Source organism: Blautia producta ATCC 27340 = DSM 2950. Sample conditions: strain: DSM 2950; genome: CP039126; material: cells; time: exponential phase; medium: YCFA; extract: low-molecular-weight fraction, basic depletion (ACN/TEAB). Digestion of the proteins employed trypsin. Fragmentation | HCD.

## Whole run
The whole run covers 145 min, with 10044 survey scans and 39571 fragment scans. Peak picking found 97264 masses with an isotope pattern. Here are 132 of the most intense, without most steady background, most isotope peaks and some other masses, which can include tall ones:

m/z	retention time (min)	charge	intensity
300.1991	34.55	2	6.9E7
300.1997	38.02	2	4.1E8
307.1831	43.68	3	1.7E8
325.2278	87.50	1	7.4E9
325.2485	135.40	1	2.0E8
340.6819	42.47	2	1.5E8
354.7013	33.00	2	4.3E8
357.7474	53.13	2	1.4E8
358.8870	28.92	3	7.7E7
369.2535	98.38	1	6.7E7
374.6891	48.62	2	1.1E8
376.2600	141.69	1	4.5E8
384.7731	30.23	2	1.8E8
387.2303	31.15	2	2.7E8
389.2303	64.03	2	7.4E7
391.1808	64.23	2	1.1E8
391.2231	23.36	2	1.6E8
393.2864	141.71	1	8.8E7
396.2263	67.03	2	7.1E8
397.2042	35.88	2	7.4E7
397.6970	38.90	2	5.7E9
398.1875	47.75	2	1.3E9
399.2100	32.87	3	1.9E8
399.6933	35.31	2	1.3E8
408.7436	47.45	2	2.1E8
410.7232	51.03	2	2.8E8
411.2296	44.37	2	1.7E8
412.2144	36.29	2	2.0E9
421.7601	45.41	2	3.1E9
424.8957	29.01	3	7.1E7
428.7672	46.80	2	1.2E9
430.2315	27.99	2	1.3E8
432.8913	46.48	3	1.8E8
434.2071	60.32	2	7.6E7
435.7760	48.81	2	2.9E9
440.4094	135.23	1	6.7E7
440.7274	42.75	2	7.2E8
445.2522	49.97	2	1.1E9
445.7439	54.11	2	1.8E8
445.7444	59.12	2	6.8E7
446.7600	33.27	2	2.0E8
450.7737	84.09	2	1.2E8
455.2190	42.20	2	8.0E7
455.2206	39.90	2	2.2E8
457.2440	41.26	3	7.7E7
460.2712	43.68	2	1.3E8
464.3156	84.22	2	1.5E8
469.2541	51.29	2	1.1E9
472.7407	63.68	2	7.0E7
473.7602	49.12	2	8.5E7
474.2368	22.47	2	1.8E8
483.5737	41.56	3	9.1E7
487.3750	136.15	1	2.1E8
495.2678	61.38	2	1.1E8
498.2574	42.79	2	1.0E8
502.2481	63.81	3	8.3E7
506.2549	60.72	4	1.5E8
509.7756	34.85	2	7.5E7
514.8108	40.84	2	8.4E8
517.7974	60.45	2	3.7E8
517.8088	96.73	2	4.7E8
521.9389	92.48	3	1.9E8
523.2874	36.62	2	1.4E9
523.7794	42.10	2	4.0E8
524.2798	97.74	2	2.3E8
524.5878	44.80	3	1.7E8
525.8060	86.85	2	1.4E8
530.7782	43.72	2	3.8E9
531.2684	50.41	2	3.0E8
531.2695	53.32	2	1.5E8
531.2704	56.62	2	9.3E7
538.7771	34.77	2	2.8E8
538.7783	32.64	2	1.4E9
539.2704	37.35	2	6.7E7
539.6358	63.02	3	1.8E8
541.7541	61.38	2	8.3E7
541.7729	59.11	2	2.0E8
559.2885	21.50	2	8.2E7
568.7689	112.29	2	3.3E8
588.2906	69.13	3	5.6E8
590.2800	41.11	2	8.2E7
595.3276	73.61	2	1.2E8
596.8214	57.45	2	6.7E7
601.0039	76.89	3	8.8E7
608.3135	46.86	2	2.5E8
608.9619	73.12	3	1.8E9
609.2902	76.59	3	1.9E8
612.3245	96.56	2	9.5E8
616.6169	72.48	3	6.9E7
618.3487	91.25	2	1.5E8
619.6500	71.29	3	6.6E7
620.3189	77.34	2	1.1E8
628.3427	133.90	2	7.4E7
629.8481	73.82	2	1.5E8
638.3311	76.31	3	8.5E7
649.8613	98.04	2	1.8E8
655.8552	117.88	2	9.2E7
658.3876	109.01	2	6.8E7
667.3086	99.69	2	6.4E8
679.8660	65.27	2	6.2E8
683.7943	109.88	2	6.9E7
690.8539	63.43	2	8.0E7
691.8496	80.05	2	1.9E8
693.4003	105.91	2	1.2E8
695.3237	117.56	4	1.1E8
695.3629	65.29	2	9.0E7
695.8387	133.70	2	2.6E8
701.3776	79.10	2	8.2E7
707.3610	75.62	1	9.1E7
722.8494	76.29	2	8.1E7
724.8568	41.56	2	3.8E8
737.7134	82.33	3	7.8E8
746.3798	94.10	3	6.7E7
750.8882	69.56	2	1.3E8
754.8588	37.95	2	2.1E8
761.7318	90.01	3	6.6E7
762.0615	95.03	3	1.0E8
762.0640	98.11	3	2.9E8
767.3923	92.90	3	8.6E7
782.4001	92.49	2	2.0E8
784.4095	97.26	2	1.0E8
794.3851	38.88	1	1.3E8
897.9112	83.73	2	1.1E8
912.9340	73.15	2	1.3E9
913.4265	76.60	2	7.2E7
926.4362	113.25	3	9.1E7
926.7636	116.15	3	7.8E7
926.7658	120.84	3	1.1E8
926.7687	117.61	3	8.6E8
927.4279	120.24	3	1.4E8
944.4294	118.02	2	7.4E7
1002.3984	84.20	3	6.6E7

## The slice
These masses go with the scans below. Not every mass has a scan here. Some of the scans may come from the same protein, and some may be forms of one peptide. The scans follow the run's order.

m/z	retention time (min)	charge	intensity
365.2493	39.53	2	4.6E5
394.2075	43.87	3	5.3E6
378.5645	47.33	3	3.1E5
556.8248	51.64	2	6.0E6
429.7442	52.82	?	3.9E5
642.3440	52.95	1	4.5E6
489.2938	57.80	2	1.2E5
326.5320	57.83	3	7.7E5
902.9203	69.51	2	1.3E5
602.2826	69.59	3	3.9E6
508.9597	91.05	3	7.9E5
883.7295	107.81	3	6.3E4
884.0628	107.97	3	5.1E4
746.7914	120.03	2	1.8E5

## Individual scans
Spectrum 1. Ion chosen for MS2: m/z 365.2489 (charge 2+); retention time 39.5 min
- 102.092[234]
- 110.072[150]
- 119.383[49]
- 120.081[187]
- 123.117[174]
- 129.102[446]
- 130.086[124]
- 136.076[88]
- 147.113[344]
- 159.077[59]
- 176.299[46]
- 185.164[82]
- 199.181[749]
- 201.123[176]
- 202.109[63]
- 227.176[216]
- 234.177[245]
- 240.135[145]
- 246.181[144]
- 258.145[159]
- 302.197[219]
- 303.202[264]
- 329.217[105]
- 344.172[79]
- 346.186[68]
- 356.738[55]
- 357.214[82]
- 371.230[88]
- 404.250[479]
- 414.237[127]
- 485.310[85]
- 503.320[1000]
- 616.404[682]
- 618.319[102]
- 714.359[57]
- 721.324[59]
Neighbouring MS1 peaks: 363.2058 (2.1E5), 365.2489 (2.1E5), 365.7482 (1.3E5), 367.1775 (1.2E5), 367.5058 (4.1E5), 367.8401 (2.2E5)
Fragment matches: 147.11 y(1) +K, 246.18 y(2) +V, 303.20 y(3) +G, 404.25 y(4) +T, 503.32 y(5) +V, 616.40 y(6) +L, 227.18 b(2) +IL, 129.10 y(1)-H2O, 130.09 y(1)-NH3, 485.31 y(5)-H2O, 199.18 a(2), 356.74 prec-NH3(2+), 159.08 int TG, 201.12 int VT, 240.14 int VTG-H2O, 258.15 int VTG, 357.21 int VTGV, 371.23 int LVTG
Suggested sequence: ILVTGVK
Estimated confidence: highly likely, 95%
Could also be: none
From: VRR-NUC domain-containing protein (GXM18_27345, A0ABX6JJD3)

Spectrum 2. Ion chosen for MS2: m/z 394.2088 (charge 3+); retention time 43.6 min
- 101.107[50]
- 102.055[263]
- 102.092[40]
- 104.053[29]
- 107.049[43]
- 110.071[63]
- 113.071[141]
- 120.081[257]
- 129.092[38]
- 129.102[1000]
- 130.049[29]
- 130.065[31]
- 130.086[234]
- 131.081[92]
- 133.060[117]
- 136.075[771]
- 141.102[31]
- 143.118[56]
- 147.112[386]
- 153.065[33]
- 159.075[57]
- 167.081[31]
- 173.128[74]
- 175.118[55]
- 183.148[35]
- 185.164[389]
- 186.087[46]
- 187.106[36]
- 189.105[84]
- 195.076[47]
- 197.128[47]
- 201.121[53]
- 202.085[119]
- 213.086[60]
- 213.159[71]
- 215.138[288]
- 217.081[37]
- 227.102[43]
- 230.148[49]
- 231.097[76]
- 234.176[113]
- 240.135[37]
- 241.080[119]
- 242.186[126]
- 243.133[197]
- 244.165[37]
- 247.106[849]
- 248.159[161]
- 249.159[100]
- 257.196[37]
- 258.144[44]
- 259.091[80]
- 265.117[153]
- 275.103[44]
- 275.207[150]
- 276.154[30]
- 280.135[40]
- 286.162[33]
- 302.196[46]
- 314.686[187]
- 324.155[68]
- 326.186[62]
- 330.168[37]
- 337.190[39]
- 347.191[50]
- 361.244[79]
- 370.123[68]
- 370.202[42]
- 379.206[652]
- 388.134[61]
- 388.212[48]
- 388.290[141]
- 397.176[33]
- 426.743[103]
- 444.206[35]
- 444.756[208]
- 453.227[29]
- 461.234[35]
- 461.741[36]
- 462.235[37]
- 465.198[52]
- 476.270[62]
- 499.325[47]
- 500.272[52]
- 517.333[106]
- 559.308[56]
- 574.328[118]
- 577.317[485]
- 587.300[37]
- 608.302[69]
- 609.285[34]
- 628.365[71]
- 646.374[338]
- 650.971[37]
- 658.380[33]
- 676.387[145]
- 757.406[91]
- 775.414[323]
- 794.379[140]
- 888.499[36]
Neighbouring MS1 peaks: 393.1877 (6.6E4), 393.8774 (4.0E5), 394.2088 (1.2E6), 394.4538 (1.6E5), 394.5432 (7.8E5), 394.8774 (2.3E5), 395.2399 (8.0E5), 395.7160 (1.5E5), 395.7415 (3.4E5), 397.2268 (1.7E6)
Fragment matches: 147.11 y(1) +K, 275.21 y(2) +K, 388.29 y(3) +L, 517.33 y(4) +E, 646.37 y(5) +E, 775.41 y(6) +E, 388.21 y(6)(2+), 888.50 y(7) +L, 444.76 y(7)(2+), 129.10 y(1)-H2O, 130.09 y(1)-NH3, 257.20 y(2)-H2O, 499.33 y(4)-H2O, 628.37 y(5)-H2O, 314.69 y(5)-H2O(2+), 757.41 y(6)-H2O, 379.21 y(6)-H2O(2+), 275.10 b(2)-H2O, 102.06 a(1), 265.12 a(2), 370.12 int EEE-H2O, 388.13 int EEE, 500.27 int EELK, 101.11 immonium K, 136.08 immonium Y
Suggested sequence: EYLEEELKK
Estimated confidence: almost certain, 99%
Could also be: none
From: DUF2508 family protein (GXM18_05020, A0ABX6J7W5)

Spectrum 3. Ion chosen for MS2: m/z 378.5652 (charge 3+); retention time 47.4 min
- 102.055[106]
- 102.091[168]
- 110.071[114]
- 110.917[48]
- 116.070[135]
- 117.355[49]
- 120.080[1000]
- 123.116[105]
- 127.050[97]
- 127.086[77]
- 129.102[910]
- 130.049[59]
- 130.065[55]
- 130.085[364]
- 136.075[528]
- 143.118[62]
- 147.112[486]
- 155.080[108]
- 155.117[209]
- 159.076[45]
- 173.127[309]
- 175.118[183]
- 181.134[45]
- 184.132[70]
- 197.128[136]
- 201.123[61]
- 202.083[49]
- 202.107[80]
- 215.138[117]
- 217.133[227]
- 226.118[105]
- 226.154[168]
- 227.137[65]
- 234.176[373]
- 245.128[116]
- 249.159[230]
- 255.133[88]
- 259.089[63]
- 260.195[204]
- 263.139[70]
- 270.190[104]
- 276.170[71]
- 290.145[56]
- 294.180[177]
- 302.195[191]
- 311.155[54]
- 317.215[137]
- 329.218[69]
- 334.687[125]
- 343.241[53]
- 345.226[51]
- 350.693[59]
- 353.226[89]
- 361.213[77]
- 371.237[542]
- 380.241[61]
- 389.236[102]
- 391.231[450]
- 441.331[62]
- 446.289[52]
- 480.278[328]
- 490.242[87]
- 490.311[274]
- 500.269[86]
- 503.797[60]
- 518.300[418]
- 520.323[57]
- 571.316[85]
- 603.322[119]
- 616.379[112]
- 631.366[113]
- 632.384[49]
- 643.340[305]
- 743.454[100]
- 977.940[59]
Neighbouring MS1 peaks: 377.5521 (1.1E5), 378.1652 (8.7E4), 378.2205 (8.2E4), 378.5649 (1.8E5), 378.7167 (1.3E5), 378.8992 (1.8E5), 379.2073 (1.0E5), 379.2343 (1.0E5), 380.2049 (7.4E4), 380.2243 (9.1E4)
Fragment matches: 147.11 y(1) +K, 294.18 y(2) +F, 391.23 y(3) +P, 616.38 y(5) +PK, 270.19 b(2) +RL, 371.24 b(3) +T, 518.30 b(4) +F, 743.45 b(6) +PK, 129.10 y(1)-H2O, 130.09 y(1)-NH3, 276.17 y(2)-H2O, 480.28 y(8)-H2O(2+), 127.09 b(2)-NH3(2+), 353.23 b(3)-H2O, 343.24 a(3), 490.31 a(4), 120.08 immonium F
Suggested sequence: RLTFPKPFK
Estimated confidence: highly likely, 95%
Could also be: none
From: Uncharacterized protein (GXM18_27515, A0ABX6JHB7)

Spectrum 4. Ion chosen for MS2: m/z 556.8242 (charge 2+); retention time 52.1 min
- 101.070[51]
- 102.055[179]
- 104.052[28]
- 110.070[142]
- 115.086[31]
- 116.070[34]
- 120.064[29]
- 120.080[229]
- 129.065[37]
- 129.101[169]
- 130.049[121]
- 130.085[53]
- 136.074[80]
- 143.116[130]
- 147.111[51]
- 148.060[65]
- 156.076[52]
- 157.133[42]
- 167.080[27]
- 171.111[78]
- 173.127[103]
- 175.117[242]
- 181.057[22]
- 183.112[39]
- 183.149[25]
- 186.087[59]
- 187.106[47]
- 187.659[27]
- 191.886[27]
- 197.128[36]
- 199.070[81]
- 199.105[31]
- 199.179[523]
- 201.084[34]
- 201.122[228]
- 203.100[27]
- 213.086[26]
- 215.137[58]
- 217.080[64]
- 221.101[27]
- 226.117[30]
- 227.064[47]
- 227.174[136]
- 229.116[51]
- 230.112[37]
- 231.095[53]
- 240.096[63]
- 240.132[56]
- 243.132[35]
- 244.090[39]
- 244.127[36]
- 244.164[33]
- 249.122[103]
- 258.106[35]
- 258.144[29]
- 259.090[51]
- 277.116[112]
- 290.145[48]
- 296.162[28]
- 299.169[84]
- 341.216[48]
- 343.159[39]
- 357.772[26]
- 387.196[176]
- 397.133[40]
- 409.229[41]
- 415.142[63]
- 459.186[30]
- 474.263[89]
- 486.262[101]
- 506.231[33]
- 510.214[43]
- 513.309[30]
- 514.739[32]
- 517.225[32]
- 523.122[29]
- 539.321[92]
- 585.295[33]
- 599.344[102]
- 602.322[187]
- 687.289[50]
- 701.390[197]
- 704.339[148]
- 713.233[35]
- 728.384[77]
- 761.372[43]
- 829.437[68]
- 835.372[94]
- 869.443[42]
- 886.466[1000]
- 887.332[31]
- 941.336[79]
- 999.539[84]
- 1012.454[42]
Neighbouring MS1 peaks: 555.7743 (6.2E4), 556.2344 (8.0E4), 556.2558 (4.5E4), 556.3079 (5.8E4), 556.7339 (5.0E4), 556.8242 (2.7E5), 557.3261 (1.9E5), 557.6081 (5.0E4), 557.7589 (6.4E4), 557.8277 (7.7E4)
Fragment matches: 175.12 y(1) +R, 290.15 y(2) +D, 474.26 y(4) +AI, 602.32 y(5) +Q, 701.39 y(6) +V, 829.44 y(7) +Q, 886.47 y(8) +G, 999.54 y(9) +I, 227.17 b(2) +II, 585.30 y(5)-NH3, 869.44 y(8)-NH3, 199.18 a(2), 299.17 int IGQ, 101.07 immonium Q
Suggested sequence: IIGQVQAIDR
Estimated confidence: almost certain, 99%
Could also be: none
From: Metal-sensing transcriptional repressor (GXM18_25435, A0ABX6JEK8)

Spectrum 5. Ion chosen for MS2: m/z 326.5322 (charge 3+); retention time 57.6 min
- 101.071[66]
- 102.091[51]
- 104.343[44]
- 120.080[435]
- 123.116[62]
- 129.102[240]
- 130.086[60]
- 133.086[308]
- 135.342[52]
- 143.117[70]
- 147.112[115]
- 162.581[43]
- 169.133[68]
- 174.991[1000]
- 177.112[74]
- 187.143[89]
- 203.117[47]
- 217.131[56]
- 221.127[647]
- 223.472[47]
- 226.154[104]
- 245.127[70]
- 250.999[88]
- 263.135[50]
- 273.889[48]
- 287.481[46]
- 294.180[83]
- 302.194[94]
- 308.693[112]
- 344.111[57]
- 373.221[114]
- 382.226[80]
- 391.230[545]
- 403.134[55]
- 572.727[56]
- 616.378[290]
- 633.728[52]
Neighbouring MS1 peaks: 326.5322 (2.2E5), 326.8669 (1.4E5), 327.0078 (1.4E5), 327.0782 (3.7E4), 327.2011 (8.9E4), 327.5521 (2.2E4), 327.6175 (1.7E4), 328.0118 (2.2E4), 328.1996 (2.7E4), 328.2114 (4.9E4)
Against scan 3, the neutral mass is about 156.10 Da lighter. Shared peaks include scan 3's y(1), y(2), y(3) and y(5).
Fragment matches: 147.11 y(1) +K, 294.18 y(2) +F, 391.23 y(3) +P, 616.38 y(5) +PK, 308.69 y(5)(2+), 382.23 y(6)(2+) +F, 129.10 y(1)-H2O, 130.09 y(1)-NH3, 373.22 y(3)-H2O, 187.14 a(2), 120.08 immonium F
Suggested sequence: LTFPKPFK
Estimated confidence: almost certain, 99%
Could also be: none
From: Uncharacterized protein (GXM18_27515, A0ABX6JHB7)

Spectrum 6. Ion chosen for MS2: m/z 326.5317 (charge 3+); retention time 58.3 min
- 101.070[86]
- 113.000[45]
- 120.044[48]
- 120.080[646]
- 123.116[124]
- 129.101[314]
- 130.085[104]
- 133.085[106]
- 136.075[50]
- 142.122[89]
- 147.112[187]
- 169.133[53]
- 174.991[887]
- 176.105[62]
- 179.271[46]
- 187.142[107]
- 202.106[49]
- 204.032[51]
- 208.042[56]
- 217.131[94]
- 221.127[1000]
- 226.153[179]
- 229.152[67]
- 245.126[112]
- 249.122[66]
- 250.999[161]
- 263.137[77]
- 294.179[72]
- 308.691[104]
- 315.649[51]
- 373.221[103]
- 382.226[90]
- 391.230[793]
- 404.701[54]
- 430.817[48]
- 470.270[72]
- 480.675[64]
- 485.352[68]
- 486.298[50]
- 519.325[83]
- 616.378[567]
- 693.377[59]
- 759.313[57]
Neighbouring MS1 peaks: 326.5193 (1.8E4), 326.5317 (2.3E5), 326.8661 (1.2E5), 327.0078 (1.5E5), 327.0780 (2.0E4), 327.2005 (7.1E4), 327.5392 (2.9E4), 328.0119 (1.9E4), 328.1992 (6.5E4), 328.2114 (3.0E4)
The same precursor as scan 5. The peaks in common include that scan's y(1), y(2), y(3), y(5), y(5)(2+) and y(6)(2+).
Fragment matches: 147.11 y(1) +K, 294.18 y(2) +F, 391.23 y(3) +P, 519.33 y(4) +K, 616.38 y(5) +P, 308.69 y(5)(2+), 382.23 y(6)(2+) +F, 129.10 y(1)-H2O, 130.09 y(1)-NH3, 373.22 y(3)-H2O, 187.14 a(2), 470.27 int FPKP, 120.08 immonium F
Suggested sequence: LTFPKPFK
Estimated confidence: almost certain, 99%
Could also be: none
From: Uncharacterized protein (GXM18_27515, A0ABX6JHB7)

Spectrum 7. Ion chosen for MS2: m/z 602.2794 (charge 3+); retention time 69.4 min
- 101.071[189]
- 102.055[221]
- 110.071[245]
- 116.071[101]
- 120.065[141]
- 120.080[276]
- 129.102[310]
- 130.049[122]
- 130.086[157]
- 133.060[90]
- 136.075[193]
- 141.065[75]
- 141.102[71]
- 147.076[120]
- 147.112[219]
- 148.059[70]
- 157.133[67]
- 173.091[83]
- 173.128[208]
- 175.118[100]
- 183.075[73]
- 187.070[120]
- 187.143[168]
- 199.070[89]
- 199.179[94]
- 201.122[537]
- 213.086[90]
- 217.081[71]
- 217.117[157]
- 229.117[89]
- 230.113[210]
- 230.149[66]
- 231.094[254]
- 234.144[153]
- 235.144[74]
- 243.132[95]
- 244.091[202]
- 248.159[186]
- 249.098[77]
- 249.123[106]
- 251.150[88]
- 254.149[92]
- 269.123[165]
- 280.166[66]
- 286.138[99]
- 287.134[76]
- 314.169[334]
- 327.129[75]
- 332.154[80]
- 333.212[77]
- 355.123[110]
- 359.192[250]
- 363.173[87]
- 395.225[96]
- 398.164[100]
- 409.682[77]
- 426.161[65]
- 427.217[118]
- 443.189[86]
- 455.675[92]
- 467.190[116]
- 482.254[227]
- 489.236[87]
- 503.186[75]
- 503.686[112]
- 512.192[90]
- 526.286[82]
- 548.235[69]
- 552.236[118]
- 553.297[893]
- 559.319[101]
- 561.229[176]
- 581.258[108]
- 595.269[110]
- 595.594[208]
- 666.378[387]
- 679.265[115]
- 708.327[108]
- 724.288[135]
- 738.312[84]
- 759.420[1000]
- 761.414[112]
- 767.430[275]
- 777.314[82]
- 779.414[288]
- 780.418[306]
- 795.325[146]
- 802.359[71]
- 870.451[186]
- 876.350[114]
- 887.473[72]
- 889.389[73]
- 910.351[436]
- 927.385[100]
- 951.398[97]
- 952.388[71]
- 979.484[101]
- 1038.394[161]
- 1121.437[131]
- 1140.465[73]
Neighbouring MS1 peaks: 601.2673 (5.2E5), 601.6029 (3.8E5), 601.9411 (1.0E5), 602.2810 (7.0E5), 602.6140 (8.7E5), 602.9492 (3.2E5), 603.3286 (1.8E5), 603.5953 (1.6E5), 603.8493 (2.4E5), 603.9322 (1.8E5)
Fragment matches: 147.11 y(1) +K, 248.16 y(2) +T, 395.23 y(3) +F, 482.25 y(4) +S, 553.30 y(5) +A, 666.38 y(6) +I, 767.43 y(7) +T, 286.14 b(3) +DGI, 552.24 b(5) +EH, 724.29 b(7) +GD, 795.33 b(8) +A, 398.16 b(8)(2+), 910.35 b(9) +D, 455.68 b(9)(2+), 1038.39 b(10) +Q, 129.10 y(1)-H2O, 130.09 y(1)-NH3, 230.15 y(2)-H2O, 116.07 y(2)-NH3(2+), 777.31 b(8)-H2O, 1121.44 b(11)-H2O, 561.23 b(11)-H2O(2+), 244.09 int GDA, 101.07 immonium Q, 102.06 immonium E, 110.07 immonium H, 120.08 immonium F
Suggested sequence: DGIEHGDADQTIASFTK
Estimated confidence: highly likely, 90%
Could also be: none
From: Metal-sensing transcriptional repressor (GXM18_25435, A0ABX6JEK8)

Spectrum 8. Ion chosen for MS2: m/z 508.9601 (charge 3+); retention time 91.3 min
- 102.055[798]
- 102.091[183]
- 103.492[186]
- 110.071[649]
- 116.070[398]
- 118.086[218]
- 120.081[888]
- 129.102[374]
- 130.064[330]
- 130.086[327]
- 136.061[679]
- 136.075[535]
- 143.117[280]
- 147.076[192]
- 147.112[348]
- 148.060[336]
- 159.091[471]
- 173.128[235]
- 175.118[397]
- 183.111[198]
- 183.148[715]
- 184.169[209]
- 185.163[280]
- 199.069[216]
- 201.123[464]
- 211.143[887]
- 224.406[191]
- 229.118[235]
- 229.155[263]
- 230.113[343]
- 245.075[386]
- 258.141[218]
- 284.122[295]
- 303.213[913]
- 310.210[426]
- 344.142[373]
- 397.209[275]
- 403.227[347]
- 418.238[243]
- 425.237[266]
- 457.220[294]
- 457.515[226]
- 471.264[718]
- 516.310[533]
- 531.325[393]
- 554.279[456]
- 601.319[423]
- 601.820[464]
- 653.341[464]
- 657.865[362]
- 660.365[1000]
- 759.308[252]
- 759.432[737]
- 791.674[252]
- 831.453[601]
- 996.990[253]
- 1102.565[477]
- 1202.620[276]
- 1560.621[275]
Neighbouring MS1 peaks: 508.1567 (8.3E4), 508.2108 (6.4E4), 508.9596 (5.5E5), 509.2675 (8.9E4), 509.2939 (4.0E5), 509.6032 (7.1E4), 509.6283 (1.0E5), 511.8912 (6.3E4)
Fragment matches: 175.12 y(1) +R, 303.21 y(2) +K, 418.24 y(3) +D, 531.33 y(4) +L, 660.37 y(5) +E, 759.43 y(6) +V, 1102.57 y(9) +DEV, 601.32 y(10)(2+) +V, 657.87 y(11)(2+) +L, 471.26 y(12)(3+) +P, 211.14 b(2) +LP, 183.15 a(2), 310.21 int PLV, 344.14 int VDE, 425.24 int PLVD, 554.28 int PLVDE, 102.06 immonium E, 601.82 y(10)(2+) iso1
Suggested sequence: LPLVDEVVELDKR
Estimated confidence: almost certain, 99%
Could also be: none
From: Serine--tRNA ligase (serS, A0ABX6J986)

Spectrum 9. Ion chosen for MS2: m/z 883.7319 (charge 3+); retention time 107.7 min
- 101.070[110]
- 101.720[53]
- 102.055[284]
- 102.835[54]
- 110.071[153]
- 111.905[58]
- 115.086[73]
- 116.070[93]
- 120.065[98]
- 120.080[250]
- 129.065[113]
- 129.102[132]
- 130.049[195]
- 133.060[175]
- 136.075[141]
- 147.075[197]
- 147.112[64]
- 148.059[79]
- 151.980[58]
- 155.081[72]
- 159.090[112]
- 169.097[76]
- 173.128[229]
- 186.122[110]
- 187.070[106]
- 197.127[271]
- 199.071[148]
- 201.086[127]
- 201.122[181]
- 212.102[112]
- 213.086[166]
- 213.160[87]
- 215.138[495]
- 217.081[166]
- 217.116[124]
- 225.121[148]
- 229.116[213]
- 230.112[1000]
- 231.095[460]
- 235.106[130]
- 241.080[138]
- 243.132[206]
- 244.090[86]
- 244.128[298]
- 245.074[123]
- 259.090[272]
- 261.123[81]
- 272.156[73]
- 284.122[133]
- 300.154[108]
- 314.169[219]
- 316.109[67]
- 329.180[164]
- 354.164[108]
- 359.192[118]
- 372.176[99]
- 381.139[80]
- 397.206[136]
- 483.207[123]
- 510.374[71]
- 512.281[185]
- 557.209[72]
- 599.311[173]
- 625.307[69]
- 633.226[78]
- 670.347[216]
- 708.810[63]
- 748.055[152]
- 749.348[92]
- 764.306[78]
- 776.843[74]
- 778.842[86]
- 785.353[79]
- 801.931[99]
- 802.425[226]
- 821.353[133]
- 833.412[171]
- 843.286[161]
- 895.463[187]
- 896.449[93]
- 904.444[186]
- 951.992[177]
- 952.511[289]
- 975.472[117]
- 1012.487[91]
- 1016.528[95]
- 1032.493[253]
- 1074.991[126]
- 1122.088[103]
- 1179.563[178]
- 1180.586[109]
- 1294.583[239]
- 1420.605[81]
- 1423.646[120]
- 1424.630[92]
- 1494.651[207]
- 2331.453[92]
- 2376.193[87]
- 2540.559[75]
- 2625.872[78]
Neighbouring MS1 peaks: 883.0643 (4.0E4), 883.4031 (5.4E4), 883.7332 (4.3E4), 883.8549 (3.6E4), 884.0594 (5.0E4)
Fragment matches: 147.11 y(1) +K, 512.28 y(4) +HID, 599.31 y(5) +S, 300.15 y(5)(2+), 670.35 y(6) +A, 833.41 y(7) +Y, 904.44 y(8) +A, 975.47 y(9) +A, 1032.49 y(10) +G, 1179.56 y(11) +F, 1294.58 y(12) +D, 1423.65 y(13) +E, 1494.65 y(14) +A, 821.35 y(15)(2+) +M[Oxidation], 243.13 b(2) +EI, 372.18 b(3) +E, 129.10 y(1)-H2O, 244.13 y(2)-H2O, 225.12 b(2)-H2O, 354.16 b(3)-H2O, 483.21 b(4)-H2O, 102.06 a(1), 215.14 a(2), 316.11 int AED, 110.07 immonium H, 120.08 immonium F, 136.08 immonium Y
Suggested sequence: EIEEMNFLM[Oxidation]AEDFGAAYASHIDK as its M+2 isotope
Estimated confidence: highly likely, 85%
Could also be: EIEEM[Oxidation]NFLMAEDFGAAYASHIDK as its M+2 isotope [less likely, 10%]
From: DUF2508 family protein (GXM18_05020, A0ABX6J7W5)

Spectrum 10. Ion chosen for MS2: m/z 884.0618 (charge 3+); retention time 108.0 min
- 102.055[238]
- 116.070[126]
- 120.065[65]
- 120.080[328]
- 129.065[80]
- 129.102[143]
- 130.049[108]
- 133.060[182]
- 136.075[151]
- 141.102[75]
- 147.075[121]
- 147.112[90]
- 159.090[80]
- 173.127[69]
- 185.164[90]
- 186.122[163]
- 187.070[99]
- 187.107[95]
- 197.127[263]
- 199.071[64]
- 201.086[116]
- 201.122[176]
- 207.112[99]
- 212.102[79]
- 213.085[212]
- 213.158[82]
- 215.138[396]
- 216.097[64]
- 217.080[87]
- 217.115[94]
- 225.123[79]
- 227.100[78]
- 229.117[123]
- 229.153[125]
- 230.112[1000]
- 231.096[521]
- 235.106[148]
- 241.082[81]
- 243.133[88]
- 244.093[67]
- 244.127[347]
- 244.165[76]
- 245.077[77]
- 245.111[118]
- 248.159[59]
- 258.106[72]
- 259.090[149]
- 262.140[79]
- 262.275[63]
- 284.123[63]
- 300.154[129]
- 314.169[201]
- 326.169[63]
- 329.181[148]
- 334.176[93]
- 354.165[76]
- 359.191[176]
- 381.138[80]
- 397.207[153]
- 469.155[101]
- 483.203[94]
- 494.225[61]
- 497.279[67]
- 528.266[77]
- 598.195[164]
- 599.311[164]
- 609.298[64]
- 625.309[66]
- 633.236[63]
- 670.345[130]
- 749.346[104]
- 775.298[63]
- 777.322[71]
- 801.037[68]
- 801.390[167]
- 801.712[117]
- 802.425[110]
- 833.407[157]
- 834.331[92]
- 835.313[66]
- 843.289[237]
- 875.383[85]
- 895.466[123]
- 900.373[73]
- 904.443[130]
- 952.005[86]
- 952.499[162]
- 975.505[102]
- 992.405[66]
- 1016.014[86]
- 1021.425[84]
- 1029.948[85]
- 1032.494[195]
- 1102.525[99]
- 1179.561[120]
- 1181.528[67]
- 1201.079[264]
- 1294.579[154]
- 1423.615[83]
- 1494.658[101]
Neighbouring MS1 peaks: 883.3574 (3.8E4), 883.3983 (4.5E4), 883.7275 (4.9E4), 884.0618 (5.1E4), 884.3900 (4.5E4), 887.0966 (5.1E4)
Fragment matches: 147.11 y(1) +K, 262.14 y(2) +D, 599.31 y(5) +SHI, 300.15 y(5)(2+), 670.35 y(6) +A, 833.41 y(7) +Y, 904.44 y(8) +A, 975.51 y(9) +A, 1032.49 y(10) +G, 1179.56 y(11) +F, 1294.58 y(12) +D, 1423.62 y(13) +E, 1494.66 y(14) +A, 243.13 b(2) +EI, 129.10 y(1)-H2O, 244.13 y(2)-H2O, 245.11 y(2)-NH3, 225.12 b(2)-H2O, 354.17 b(3)-H2O, 483.20 b(4)-H2O, 102.06 a(1), 215.14 a(2), 120.08 immonium F, 136.08 immonium Y
Suggested sequence: EIEEMNFLM[Oxidation]AEDFGAAYASHIDK as its M+3 isotope
Estimated confidence: about even, 45%
Could also be: EIEEM[Oxidation]NFLMAEDFGAAYASHIDK as its M+3 isotope [about even, 45%]; EIEEM[Oxidation]N[Deamidated]FLMAEDFGAAYASHIDK as its M+2 isotope [less likely, 10%]
From: DUF2508 family protein (GXM18_05020, A0ABX6J7W5)

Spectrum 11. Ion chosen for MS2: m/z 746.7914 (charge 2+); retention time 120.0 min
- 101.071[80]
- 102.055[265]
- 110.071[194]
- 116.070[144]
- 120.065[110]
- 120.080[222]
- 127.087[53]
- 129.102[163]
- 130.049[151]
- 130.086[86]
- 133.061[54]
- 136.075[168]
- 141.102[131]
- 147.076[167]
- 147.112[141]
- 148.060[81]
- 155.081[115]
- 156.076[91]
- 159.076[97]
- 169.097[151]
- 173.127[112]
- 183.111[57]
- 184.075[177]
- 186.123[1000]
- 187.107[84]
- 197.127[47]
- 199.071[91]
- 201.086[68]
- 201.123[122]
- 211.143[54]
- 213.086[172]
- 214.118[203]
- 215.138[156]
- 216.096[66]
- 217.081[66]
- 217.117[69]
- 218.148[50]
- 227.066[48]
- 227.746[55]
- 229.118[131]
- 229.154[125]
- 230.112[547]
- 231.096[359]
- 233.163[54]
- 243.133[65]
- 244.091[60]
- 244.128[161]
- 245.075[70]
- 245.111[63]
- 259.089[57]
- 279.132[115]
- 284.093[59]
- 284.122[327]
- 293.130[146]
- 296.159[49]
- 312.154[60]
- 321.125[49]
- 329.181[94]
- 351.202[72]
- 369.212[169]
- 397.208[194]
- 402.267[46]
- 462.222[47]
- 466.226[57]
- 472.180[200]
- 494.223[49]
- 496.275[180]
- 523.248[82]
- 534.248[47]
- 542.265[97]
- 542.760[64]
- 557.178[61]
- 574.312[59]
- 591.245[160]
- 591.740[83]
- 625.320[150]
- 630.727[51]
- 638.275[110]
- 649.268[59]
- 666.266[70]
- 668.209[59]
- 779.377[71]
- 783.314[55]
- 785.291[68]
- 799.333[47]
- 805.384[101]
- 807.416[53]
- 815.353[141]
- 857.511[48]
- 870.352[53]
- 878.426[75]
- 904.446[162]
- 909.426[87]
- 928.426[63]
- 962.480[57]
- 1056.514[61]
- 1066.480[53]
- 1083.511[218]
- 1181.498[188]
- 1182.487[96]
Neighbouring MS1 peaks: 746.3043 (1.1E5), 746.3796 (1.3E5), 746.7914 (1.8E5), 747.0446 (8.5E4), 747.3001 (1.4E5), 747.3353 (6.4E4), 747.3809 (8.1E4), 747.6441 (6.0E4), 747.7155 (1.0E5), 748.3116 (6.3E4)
Fragment matches: -
Suggested sequence: none found

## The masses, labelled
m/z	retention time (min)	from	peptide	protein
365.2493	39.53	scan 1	ILVTGVK	VRR-NUC domain-containing protein (A0ABX6JJD3)
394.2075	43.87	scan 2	EYLEEELKK	DUF2508 family protein (A0ABX6J7W5)
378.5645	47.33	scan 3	RLTFPKPFK	Uncharacterized protein (A0ABX6JHB7)
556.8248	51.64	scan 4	IIGQVQAIDR	Metal-sensing transcriptional repressor (A0ABX6JEK8)
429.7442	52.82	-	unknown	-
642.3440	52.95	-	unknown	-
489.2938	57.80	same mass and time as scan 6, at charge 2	LTFPKPFK	Uncharacterized protein (A0ABX6JHB7)
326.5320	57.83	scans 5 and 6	LTFPKPFK	Uncharacterized protein (A0ABX6JHB7)
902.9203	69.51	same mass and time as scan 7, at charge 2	DGIEHGDADQTIASFTK	Metal-sensing transcriptional repressor (A0ABX6JEK8)
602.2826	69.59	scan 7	DGIEHGDADQTIASFTK	Metal-sensing transcriptional repressor (A0ABX6JEK8)
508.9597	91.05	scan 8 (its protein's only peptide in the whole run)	LPLVDEVVELDKR	serS (rests on one peptide)
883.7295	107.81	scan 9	EIEEMNFLM[Oxidation]AEDFGAAYASHIDK as its M+2 isotope (site uncertain)	DUF2508 family protein (A0ABX6J7W5)
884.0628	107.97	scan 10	EIEEMNFLM[Oxidation]AEDFGAAYASHIDK as its M+3 isotope (modification uncertain)	DUF2508 family protein (A0ABX6J7W5)
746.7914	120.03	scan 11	unknown	-

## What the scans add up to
- Scans 2, 9 and 10: 2 peptides of DUF2508 family protein (GXM18_05020, A0ABX6J7W5). These scans cover residues 7-15 and 30-52 of its 76 residues.
- Scans 3, 5 and 6: 2 peptides of Uncharacterized protein (GXM18_27515, A0ABX6JHB7). These scans cover residues 14-22 of its 76 residues.
- Scans 4 and 7: 2 peptides of Metal-sensing transcriptional repressor (GXM18_25435, A0ABX6JEK8). These scans cover residues 17-26 and 66-82 of its 91 residues.